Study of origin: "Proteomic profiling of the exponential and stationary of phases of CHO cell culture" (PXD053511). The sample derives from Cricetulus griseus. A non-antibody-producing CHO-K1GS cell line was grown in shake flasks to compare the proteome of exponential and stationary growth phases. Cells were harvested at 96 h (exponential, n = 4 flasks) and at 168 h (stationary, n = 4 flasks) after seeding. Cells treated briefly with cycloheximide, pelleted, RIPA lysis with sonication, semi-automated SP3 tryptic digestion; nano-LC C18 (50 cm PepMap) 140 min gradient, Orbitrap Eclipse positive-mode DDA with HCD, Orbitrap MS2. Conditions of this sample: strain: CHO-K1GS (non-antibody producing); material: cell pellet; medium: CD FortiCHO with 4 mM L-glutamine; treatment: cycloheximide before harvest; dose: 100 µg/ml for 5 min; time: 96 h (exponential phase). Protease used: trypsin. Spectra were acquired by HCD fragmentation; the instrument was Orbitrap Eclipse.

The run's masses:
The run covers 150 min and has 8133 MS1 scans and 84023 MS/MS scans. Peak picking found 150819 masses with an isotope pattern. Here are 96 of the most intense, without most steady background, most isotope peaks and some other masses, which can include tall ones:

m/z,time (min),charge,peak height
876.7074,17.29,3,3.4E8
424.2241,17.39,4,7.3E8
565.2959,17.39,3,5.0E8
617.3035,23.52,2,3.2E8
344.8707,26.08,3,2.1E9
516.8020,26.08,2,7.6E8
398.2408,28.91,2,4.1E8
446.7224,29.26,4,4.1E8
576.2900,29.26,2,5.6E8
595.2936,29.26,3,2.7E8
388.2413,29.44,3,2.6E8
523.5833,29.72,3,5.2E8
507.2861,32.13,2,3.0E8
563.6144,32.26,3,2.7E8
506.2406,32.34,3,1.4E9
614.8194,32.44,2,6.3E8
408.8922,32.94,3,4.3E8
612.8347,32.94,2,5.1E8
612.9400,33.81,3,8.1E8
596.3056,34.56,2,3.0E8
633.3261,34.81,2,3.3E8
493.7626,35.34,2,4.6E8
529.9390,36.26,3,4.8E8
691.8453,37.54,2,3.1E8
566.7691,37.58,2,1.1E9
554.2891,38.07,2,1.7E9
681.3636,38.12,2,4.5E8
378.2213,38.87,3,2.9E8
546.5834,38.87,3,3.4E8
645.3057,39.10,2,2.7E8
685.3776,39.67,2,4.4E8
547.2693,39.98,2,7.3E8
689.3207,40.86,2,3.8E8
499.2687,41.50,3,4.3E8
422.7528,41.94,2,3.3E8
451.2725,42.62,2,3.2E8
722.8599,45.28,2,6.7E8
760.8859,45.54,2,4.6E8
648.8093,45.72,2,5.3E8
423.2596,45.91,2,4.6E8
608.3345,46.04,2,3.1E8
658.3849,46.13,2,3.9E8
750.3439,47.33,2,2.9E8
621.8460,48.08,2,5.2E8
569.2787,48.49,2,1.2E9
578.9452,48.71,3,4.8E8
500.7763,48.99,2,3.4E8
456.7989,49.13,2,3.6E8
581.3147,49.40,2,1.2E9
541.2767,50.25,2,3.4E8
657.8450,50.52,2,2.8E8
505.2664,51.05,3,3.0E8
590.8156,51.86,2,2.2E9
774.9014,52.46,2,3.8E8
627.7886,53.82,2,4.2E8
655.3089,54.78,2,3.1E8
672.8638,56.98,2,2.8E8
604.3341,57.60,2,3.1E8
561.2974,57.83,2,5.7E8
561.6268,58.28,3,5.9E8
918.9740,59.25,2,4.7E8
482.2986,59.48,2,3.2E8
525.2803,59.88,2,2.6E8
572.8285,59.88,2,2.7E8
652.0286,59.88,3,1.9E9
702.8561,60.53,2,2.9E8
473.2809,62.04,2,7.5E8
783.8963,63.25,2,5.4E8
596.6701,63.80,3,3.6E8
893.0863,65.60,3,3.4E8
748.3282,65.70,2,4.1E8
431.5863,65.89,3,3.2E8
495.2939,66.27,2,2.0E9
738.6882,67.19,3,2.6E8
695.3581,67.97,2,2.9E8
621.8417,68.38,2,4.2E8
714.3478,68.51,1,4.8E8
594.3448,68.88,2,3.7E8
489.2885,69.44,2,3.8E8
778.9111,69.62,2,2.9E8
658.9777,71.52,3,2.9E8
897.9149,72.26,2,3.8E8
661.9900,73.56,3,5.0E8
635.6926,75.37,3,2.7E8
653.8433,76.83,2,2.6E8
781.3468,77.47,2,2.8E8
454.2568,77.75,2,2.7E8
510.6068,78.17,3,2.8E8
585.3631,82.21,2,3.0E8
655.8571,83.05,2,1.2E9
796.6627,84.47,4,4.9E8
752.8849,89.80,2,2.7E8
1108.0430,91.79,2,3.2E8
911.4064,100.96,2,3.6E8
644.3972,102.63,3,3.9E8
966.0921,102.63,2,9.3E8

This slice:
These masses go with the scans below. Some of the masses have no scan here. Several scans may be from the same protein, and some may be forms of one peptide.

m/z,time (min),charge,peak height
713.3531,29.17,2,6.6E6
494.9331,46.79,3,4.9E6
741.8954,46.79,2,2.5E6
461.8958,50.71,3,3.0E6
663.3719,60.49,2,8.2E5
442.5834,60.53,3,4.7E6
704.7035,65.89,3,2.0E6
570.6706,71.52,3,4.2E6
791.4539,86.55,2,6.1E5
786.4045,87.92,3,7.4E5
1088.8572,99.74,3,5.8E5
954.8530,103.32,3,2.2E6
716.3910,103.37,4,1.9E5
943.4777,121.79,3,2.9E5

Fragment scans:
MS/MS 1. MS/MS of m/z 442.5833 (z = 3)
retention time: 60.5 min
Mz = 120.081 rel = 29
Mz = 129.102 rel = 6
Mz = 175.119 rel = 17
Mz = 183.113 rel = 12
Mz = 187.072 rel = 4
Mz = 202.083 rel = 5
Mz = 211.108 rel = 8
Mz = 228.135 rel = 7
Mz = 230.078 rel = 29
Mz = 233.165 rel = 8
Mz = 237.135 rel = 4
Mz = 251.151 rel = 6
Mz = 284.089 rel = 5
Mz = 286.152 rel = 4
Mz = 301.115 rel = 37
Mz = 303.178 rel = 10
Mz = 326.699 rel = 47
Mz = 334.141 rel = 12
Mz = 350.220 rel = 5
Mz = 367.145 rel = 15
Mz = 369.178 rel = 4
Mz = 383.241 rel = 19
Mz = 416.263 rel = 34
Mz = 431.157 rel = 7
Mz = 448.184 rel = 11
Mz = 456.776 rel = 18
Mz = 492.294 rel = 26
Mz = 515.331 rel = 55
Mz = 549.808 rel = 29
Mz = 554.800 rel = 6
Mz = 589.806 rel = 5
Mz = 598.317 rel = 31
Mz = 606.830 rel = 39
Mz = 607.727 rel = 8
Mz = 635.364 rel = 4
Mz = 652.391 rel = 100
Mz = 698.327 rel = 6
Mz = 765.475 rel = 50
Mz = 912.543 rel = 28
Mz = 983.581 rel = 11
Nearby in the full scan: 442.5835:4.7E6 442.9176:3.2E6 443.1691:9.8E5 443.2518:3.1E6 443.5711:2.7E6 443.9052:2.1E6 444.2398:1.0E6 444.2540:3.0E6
Match: INDAFLHVIQR (99%)
Fragment matches: 120.08 F immonium; 175.12 y1+; 187.07 DA internal; 202.08 ND-CO internal; 211.11 b2-NH3+; 228.14 b2+; 230.08 ND internal; 237.14 HV internal; 251.15 LH internal; 286.15 y2-NH3+; 301.12 NDA internal; 303.18 y2+; 326.70 y5++; 334.14 DAF internal; 350.22 LHV internal; 383.24 y6++; 416.26 y3+; 448.18 NDAF internal; 456.78 y7++; 492.29 y8++; 515.33 y4+; 549.81 y9++; 598.32 y10-NH3++; 606.83 y10++; 635.36 y5-NH3+; 652.39 y5+; 765.48 y6+; 912.54 y7+; 983.58 y8+

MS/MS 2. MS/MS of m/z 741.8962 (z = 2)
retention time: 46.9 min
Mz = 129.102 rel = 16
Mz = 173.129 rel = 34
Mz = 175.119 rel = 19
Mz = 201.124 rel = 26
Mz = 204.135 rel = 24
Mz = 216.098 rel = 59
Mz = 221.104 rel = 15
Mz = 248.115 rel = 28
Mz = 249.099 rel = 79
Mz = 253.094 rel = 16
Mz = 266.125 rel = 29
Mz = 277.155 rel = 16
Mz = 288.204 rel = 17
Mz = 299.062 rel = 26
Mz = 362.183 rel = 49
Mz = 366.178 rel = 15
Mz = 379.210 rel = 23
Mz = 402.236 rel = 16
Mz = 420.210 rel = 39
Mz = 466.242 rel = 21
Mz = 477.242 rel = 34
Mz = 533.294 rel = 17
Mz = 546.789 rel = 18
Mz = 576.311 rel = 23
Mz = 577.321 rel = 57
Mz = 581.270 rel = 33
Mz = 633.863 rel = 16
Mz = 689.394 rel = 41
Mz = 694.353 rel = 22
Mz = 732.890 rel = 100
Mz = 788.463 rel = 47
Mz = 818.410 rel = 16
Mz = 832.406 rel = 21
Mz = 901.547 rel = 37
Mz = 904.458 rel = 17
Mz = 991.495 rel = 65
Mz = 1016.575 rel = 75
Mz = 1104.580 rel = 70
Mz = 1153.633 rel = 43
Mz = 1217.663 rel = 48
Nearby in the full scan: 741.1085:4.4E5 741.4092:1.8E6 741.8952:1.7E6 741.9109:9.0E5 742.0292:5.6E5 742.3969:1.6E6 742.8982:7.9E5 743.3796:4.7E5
Match: QHIISEELISEGK (99%)
Fragment matches: 129.10 y1-H2O+; 173.13 IS-CO internal; 201.12 IS internal; 204.14 y2+; 248.12 b2-H2O+; 249.10 b2-NH3+; 266.13 b2+; 362.18 b3-NH3+; 379.21 b3+; 420.21 y4+; 533.29 y5+; 732.89 precursor-H2O++; 904.46 y8+; 991.50 y9+; 1104.58 y10+; 1217.66 y11+
Another precursor seems to contribute: SQIHDIVLVGGSTR, charge 2, m/z 741.41; its peaks: 175.12 y1+; 216.10 b2+; 466.24 b4+; 477.24 y5+; 576.31 y6+; 581.27 b5+; 689.39 y7+; 694.35 b6+; 788.46 y8+; 901.55 y9+; 1016.58 y10+; 1153.63 y11+

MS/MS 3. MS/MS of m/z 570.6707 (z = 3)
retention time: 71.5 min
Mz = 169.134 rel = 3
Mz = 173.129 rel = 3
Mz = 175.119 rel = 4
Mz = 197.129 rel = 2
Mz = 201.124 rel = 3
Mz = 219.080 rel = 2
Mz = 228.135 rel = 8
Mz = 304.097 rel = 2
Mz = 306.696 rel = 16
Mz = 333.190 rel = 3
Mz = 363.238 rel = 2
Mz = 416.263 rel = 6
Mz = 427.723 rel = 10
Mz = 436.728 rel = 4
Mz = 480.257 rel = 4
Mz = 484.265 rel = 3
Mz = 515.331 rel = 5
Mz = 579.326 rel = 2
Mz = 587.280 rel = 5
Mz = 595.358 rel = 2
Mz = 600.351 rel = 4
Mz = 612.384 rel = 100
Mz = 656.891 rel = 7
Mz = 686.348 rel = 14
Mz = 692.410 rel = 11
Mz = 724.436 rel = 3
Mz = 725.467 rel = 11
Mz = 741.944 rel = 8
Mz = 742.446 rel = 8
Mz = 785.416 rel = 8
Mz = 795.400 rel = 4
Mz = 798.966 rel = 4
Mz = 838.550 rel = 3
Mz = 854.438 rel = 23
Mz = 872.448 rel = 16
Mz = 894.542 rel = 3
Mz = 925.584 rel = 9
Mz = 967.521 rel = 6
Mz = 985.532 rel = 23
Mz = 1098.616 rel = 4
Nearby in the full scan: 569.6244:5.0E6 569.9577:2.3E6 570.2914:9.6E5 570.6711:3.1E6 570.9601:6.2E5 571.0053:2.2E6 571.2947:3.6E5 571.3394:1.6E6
Match: KGQSADVVSIIPVLQR (99%)
Fragment matches: 169.13 PV-CO internal; 173.13 SI-CO internal; 175.12 y1+; 197.13 PV internal; 201.12 SI internal; 306.70 y5++; 363.24 y6++; 416.26 y3+; 427.72 b9-H2O++; 436.73 b9++; 484.27 b10-H2O++; 515.33 y4+; 587.28 b6+; 595.36 y5-NH3+; 612.38 y5+; 686.35 b7+; 725.47 y6+; 785.42 b8+; 838.55 y7+; 854.44 b9-H2O+; 872.45 b9+; 925.58 y8+; 967.52 b10-H2O+; 985.53 b10+; 1098.62 b11+

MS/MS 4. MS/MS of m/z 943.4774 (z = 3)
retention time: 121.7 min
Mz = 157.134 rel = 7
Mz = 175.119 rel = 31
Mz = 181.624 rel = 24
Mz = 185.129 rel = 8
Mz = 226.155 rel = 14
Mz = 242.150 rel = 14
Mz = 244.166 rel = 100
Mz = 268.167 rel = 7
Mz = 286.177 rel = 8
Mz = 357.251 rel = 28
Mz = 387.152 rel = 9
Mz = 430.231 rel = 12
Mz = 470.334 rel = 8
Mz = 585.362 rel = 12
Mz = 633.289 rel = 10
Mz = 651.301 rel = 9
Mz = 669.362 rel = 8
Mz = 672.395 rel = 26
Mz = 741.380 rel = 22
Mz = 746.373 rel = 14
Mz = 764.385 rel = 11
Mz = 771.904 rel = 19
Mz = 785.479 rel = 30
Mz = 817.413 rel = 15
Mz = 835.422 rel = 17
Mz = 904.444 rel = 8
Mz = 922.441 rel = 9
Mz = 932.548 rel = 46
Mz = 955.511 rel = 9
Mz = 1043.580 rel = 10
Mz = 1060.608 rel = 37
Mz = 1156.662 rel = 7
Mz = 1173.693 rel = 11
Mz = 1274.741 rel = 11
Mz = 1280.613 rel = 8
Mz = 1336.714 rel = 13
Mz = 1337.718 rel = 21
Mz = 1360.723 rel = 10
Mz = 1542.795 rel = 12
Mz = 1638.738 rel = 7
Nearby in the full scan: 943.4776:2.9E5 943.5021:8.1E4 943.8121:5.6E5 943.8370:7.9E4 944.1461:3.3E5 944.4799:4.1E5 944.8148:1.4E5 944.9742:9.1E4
Match: ALTYSDLASTAEDSETLQFLSDILPK (99%)
Fragment matches: 157.13 a2+; 185.13 b2+; 226.16 y2-H2O+; 242.15 LQ internal; 244.17 y2+; 268.17 b3-H2O+; 286.18 b3+; 357.25 y3+; 470.33 y4+; 585.36 y5+; 633.29 b6-H2O+; 651.30 b6+; 672.40 y6+; 746.37 b7-H2O+; 764.39 b7+; 785.48 y7+; 817.41 b8-H2O+; 835.42 b8+; 904.44 b9-H2O+; 932.55 y8+; 1043.58 y9-NH3+; 1060.61 y9+; 1156.66 y10-NH3+; 1173.69 y10+; 1274.74 y11+

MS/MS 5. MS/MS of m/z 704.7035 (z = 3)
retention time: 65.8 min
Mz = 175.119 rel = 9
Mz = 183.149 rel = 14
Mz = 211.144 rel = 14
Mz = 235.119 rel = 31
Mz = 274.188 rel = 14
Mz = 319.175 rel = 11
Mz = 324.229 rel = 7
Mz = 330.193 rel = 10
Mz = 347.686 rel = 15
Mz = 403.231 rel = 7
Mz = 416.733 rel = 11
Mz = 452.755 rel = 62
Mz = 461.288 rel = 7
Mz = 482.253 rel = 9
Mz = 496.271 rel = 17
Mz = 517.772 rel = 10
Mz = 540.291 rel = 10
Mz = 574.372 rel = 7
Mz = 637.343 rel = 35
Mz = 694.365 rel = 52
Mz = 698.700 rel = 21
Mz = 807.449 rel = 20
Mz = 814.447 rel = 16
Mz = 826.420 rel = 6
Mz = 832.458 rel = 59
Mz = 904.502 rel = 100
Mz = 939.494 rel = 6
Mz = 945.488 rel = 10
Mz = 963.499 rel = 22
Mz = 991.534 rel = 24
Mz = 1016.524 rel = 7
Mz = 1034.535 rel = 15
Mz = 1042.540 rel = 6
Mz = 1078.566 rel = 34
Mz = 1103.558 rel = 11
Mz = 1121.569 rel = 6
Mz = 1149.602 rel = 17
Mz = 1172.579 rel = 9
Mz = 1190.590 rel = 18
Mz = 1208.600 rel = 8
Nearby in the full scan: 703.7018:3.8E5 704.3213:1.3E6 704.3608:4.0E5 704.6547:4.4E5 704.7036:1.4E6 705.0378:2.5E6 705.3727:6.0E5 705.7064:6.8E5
Match: HPLIIEEMASSPLGPHEVR (99%)
Fragment matches: 175.12 y1+; 183.15 PL-CO internal; 211.14 PL internal; 235.12 b2+; 274.19 y2+; 319.18 y5++; 324.23 PLI internal; 330.19 b3-H2O+; 347.69 y6++; 403.23 y3+; 416.73 b7++; 452.76 y8++; 461.29 b4+; 482.25 b8++; 496.27 y9++; 517.77 b9++; 540.29 y4+; 574.37 b5+; 637.34 y5+; 694.37 y6+; 698.70 precursor-H2O+++; 807.45 y7+; 814.45 b7-H2O+; 832.46 b7+; 904.50 y8+; 939.49 y17++; 945.49 b8-H2O+; 963.50 b8+; 991.53 y9+; 1016.52 b9-H2O+; 1034.54 b9+; 1078.57 y10+; 1103.56 b10-H2O+; 1121.57 b10+; 1149.60 y11+; 1190.59 b11-H2O+; 1208.60 b11+

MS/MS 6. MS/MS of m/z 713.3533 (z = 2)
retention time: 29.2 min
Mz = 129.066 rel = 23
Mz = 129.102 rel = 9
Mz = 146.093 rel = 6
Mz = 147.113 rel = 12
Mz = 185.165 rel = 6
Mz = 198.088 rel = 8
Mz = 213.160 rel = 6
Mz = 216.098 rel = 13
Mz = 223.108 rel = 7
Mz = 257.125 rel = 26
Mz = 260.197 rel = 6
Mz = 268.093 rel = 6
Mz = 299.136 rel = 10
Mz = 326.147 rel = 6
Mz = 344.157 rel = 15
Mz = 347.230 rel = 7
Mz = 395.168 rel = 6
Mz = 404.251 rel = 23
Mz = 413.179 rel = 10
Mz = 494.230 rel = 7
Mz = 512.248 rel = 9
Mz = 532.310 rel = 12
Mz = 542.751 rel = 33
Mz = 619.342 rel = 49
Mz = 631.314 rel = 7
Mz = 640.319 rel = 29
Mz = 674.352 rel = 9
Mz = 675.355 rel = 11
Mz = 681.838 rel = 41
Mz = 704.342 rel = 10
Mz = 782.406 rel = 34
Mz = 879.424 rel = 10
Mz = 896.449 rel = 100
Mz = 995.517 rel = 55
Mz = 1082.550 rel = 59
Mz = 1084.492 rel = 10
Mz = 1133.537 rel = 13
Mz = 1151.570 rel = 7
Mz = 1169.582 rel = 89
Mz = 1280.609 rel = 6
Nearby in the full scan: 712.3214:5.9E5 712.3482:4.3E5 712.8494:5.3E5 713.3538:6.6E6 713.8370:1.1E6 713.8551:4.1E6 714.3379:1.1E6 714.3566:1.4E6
Match: GAQSSVNYSQGSLK (99%)
Fragment matches: 129.07 b2+; 129.10 y1-H2O+; 147.11 y1+; 198.09 QS-H2O internal; 216.10 QS internal; 257.13 b3+; 260.20 y2+; 326.15 b4-H2O+; 344.16 b4+; 347.23 y3+; 404.25 y4+; 413.18 b5-H2O+; 512.25 b6-H2O+; 532.31 y5+; 619.34 y6+; 640.32 y12-H2O++; 704.34 precursor-H2O++; 782.41 y7+; 879.42 y8-NH3+; 896.45 y8+; 995.52 y9+; 1082.55 y10+; 1151.57 y11-H2O+; 1169.58 y11+; 1280.61 y12-NH3+

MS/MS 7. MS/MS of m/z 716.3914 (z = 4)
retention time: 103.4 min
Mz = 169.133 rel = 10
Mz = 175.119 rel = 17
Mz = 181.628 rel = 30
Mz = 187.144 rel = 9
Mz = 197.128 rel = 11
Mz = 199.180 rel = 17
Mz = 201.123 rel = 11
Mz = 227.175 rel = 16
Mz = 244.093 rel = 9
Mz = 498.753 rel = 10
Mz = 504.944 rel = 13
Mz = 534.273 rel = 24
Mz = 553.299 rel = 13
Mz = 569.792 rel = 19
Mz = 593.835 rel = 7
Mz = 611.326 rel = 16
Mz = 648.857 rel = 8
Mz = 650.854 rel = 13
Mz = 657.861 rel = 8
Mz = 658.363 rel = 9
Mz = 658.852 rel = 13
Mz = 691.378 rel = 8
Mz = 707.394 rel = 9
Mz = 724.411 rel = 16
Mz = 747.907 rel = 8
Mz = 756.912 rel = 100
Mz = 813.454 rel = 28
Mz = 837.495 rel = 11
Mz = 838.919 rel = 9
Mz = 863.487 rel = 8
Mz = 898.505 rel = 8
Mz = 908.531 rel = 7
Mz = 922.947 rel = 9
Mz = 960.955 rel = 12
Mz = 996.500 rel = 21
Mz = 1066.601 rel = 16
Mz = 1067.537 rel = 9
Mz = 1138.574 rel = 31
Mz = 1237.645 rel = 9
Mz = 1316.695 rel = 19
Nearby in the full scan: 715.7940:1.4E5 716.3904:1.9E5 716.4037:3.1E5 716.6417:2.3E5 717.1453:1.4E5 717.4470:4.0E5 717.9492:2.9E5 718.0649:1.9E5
Match: IPENVSLQDAAVLPVSYGTAILAVEHR (98%)
Fragment matches: 169.13 PV-CO internal; 175.12 y1+; 197.13 PV internal; 199.18 IL-CO internal; 201.12 SL internal; 227.18 IL internal; 244.09 EN internal; 504.94 y14+++; 553.30 b5+; 611.33 y5+; 658.85 y12++; 724.41 y6+; 747.91 y14-H2O++; 756.91 y14++; 813.45 y15++; 837.50 y7+; 898.51 y17++; 908.53 y8+; 996.50 b9+; 1066.60 y10+; 1067.54 b10+; 1138.57 b11+; 1237.65 b12+; 1316.70 y12+

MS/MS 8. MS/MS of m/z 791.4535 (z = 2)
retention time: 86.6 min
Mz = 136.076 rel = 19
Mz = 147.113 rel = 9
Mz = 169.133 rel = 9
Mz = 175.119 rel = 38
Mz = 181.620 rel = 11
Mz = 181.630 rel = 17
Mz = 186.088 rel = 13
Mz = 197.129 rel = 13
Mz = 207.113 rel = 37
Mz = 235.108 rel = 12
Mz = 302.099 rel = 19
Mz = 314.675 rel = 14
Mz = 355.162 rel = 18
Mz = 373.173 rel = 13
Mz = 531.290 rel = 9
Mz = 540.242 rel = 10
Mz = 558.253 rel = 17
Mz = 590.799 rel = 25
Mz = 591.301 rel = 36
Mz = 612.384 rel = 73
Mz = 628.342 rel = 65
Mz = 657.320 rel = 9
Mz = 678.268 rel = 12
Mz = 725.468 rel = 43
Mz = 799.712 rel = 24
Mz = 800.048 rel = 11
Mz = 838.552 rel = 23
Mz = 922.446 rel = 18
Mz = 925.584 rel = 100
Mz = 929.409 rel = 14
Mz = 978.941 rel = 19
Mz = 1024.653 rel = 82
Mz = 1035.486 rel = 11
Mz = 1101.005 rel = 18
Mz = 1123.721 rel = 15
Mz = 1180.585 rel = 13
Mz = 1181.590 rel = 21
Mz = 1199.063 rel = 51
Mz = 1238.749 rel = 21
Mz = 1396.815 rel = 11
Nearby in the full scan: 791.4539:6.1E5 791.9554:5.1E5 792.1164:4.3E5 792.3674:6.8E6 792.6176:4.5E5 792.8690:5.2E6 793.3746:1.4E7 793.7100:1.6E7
Compared with scan 3, the neutral mass is about 128.10 Da lighter. Shared peaks include scan 3's y1+, y5+, y6+, y7+ and y8+. Moved by the same mass: that scan's b7+ to 558.25 (b6+ here), b8+ to 657.32 (b7+ here).
Match: GQSADVVSIIPVLQR (99%)
Fragment matches: 169.13 PV-CO internal; 175.12 y1+; 186.09 b2+; 197.13 PV internal; 373.17 SADV internal; 540.24 b6-H2O+; 558.25 b6+; 612.38 y5+; 657.32 b7+; 725.47 y6+; 838.55 y7+; 925.58 y8+; 1024.65 y9+; 1123.72 y10+; 1238.75 y11+; 1396.82 y13+

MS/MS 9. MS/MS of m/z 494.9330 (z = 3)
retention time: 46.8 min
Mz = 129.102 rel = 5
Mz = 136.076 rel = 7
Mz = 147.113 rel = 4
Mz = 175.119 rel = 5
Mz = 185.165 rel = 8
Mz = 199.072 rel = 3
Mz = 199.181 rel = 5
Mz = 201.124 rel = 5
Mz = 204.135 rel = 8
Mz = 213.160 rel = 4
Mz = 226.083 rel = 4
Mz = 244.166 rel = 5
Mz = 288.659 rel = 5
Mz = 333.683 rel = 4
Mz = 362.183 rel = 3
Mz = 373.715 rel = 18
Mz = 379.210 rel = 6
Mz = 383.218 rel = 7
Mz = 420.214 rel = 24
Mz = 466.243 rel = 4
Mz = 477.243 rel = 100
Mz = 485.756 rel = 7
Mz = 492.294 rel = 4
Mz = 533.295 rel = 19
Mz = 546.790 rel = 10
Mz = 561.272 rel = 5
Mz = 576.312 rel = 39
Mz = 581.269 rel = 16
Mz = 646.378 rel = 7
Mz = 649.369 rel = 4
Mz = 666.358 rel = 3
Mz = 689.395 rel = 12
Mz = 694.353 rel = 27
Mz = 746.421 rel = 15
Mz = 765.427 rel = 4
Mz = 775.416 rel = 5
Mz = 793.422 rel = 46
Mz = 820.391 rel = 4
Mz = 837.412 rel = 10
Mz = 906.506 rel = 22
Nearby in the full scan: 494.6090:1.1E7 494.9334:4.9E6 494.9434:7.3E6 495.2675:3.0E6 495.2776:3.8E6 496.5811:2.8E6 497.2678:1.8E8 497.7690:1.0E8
Same neutral mass as scan 2, at another charge and at about the same time. Recurring here: that scan's b3+, y2+, y4+ and y5+.
Match: QHIISEELISEGK (99%)
Fragment matches: 129.10 y1-H2O+; 147.11 y1+; 204.14 y2+; 362.18 b3-NH3+; 379.21 b3+; 420.21 y4+; 492.29 b4+; 533.30 y5+; 646.38 y6+; 775.42 y7+; 820.39 b7-NH3+; 837.41 b7+

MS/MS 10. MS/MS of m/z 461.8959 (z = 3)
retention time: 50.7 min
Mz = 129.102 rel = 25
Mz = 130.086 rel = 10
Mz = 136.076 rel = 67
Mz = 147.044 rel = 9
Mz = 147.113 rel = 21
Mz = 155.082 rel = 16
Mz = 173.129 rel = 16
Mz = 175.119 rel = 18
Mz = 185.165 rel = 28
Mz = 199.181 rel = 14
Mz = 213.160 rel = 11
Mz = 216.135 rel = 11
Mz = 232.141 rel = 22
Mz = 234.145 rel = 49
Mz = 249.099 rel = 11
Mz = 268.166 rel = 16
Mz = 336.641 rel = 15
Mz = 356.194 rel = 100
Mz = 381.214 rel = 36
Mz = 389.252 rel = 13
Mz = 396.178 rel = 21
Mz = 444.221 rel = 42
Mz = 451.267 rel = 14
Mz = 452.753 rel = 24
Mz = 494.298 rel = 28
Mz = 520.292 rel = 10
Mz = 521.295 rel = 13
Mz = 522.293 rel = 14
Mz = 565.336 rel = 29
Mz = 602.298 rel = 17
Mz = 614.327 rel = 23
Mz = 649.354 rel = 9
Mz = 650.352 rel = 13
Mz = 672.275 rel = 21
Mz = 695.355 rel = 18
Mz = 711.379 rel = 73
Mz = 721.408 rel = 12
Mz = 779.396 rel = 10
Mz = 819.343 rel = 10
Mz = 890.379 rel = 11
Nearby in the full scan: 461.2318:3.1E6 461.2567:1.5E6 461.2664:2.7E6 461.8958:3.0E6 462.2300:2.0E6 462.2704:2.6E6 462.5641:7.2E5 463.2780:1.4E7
Match: YQHQDFALFSK (99%)
Fragment matches: 129.10 y1-H2O+; 130.09 y1-NH3+; 136.08 Y immonium; 147.11 y1+; 216.14 y2-H2O+; 234.15 y2+; 336.64 b5++; 381.21 y3+; 494.30 y4+; 565.34 y5+; 602.30 y10-NH3++; 672.28 b5+; 819.34 b6+; 890.38 b7+

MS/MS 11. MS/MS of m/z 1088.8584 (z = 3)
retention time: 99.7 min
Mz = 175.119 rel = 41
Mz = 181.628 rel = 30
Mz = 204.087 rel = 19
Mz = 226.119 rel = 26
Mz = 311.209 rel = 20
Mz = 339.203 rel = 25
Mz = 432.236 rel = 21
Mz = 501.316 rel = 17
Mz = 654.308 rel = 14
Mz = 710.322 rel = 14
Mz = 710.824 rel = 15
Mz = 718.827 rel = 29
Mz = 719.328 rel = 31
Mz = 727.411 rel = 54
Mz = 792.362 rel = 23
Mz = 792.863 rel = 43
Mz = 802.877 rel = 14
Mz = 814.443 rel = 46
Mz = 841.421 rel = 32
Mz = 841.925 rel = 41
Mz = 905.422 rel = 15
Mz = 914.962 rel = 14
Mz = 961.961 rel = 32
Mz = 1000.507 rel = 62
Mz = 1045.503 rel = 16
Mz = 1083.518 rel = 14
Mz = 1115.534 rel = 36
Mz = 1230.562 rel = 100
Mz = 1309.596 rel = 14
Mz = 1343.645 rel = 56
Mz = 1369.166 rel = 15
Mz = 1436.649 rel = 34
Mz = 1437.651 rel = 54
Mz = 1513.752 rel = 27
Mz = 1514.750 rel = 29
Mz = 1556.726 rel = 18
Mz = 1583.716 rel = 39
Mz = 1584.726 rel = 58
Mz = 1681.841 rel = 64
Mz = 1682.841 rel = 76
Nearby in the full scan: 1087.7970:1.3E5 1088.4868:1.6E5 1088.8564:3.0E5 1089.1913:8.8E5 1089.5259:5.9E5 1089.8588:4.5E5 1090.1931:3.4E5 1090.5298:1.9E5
Match: QFRPPMGGYC[+57.0215]LEFPAGLIDDGESPEAAALR (90%)
Fragment matches: 175.12 y1+; 226.12 PAG internal; 339.20 PAGL internal; 432.24 b3+; 501.32 y5+; 654.31 b11++; 718.83 b12++; 719.33 b12++ isotope; 727.41 y7+; 792.36 b13++; 792.86 b13++ isotope; 814.44 y8+; 841.42 y17++; 841.93 y17++ isotope; 914.96 y18++; 1000.51 y10+; 1115.53 y11+; 1230.56 y12+; 1309.60 b24-NH3++; 1343.65 y13+; 1436.65 b12+; 1437.65 b12+ isotope; 1513.75 y15+; 1514.75 y15+ isotope; 1583.72 b13+; 1584.73 b13+ isotope; 1681.84 y17+; 1682.84 y17+ isotope

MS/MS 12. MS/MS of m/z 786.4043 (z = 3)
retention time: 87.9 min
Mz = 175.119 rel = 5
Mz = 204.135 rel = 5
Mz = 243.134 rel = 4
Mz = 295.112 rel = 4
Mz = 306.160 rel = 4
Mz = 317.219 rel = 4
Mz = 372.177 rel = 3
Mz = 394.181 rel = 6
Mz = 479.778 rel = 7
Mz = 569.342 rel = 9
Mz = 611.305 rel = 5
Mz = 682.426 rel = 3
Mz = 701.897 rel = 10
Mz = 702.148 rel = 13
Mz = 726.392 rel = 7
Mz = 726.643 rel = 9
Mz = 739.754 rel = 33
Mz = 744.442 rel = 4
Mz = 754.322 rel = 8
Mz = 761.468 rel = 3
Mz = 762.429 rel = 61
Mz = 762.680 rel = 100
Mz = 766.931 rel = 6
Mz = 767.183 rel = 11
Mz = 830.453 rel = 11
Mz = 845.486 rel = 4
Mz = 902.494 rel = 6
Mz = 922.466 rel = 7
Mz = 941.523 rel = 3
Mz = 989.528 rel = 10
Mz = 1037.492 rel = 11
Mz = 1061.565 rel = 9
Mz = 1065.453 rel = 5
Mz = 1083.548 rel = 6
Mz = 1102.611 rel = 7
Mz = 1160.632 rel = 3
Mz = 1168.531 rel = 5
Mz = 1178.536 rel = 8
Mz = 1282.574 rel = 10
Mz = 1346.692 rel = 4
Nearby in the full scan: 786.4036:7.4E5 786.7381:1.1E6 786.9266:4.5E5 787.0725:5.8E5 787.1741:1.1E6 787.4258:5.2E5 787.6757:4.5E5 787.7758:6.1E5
Match: QGVLHLLQSVNMDSDQFQLGK (90%)
Fragment matches: 204.14 y2+; 317.22 y3+; 479.78 b9-H2O++; 744.44 b7-NH3+; 761.47 b7+; 922.47 y8+; 1037.49 y9+; 1168.53 y10+; 1282.57 y11+
Another precursor seems to contribute: IEEVLSGVLDTELR, charge 2, m/z 786.93; its peaks: 175.12 y1+; 243.13 b2+; 372.18 b3+; 902.49 y8+; 989.53 y9+; 1102.61 y10+

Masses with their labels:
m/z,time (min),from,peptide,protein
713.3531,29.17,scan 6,GAQSSVNYSQGSLK,Crystallin zeta like 2 (A0A8C2QFB0)
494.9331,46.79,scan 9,QHIISEELISEGK,Nudt5
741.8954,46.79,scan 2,QHIISEELISEGK,Nudt5
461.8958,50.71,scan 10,YQHQDFALFSK,Crystallin zeta like 2 (A0A8C2QFB0)
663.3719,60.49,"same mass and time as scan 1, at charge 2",INDAFLHVIQR,Crystallin zeta like 2 (A0A8C2QFB0)
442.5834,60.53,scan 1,INDAFLHVIQR,Crystallin zeta like 2 (A0A8C2QFB0)
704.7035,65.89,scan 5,HPLIIEEMASSPLGPHEVR,Crystallin zeta like 2 (A0A8C2QFB0)
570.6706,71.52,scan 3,KGQSADVVSIIPVLQR,Nudt5
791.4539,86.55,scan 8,GQSADVVSIIPVLQR,Nudt5
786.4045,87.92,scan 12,QGVLHLLQSVNMDSDQFQLGK,Myo1e
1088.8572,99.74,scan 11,QFRPPMGGYC[+57.0215]LEFPAGLIDDGESPEAAALR,Nudt5
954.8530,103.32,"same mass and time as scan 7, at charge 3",IPENVSLQDAAVLPVSYGTAILAVEHR,Crystallin zeta like 2 (A0A8C2QFB0)
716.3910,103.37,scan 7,IPENVSLQDAAVLPVSYGTAILAVEHR,Crystallin zeta like 2 (A0A8C2QFB0)
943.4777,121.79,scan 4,ALTYSDLASTAEDSETLQFLSDILPK,Chrac1

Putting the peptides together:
- Scans 1, 5, 6, 7 and 10: 5 peptides of Crystallin zeta like 2 (LOC100752419, A0A8C2QFB0). These scans cover residues 37-55, 133-159, 210-223, 293-303 and 330-340 of its 351 residues.
- Scans 2, 3, 8, 9 and 11: 4 peptides of ADP-sugar pyrophosphatase (Nudt5, A0A8C2LLD2). These scans cover residues 15-27, 55-70 and 82-111 of its 219 residues.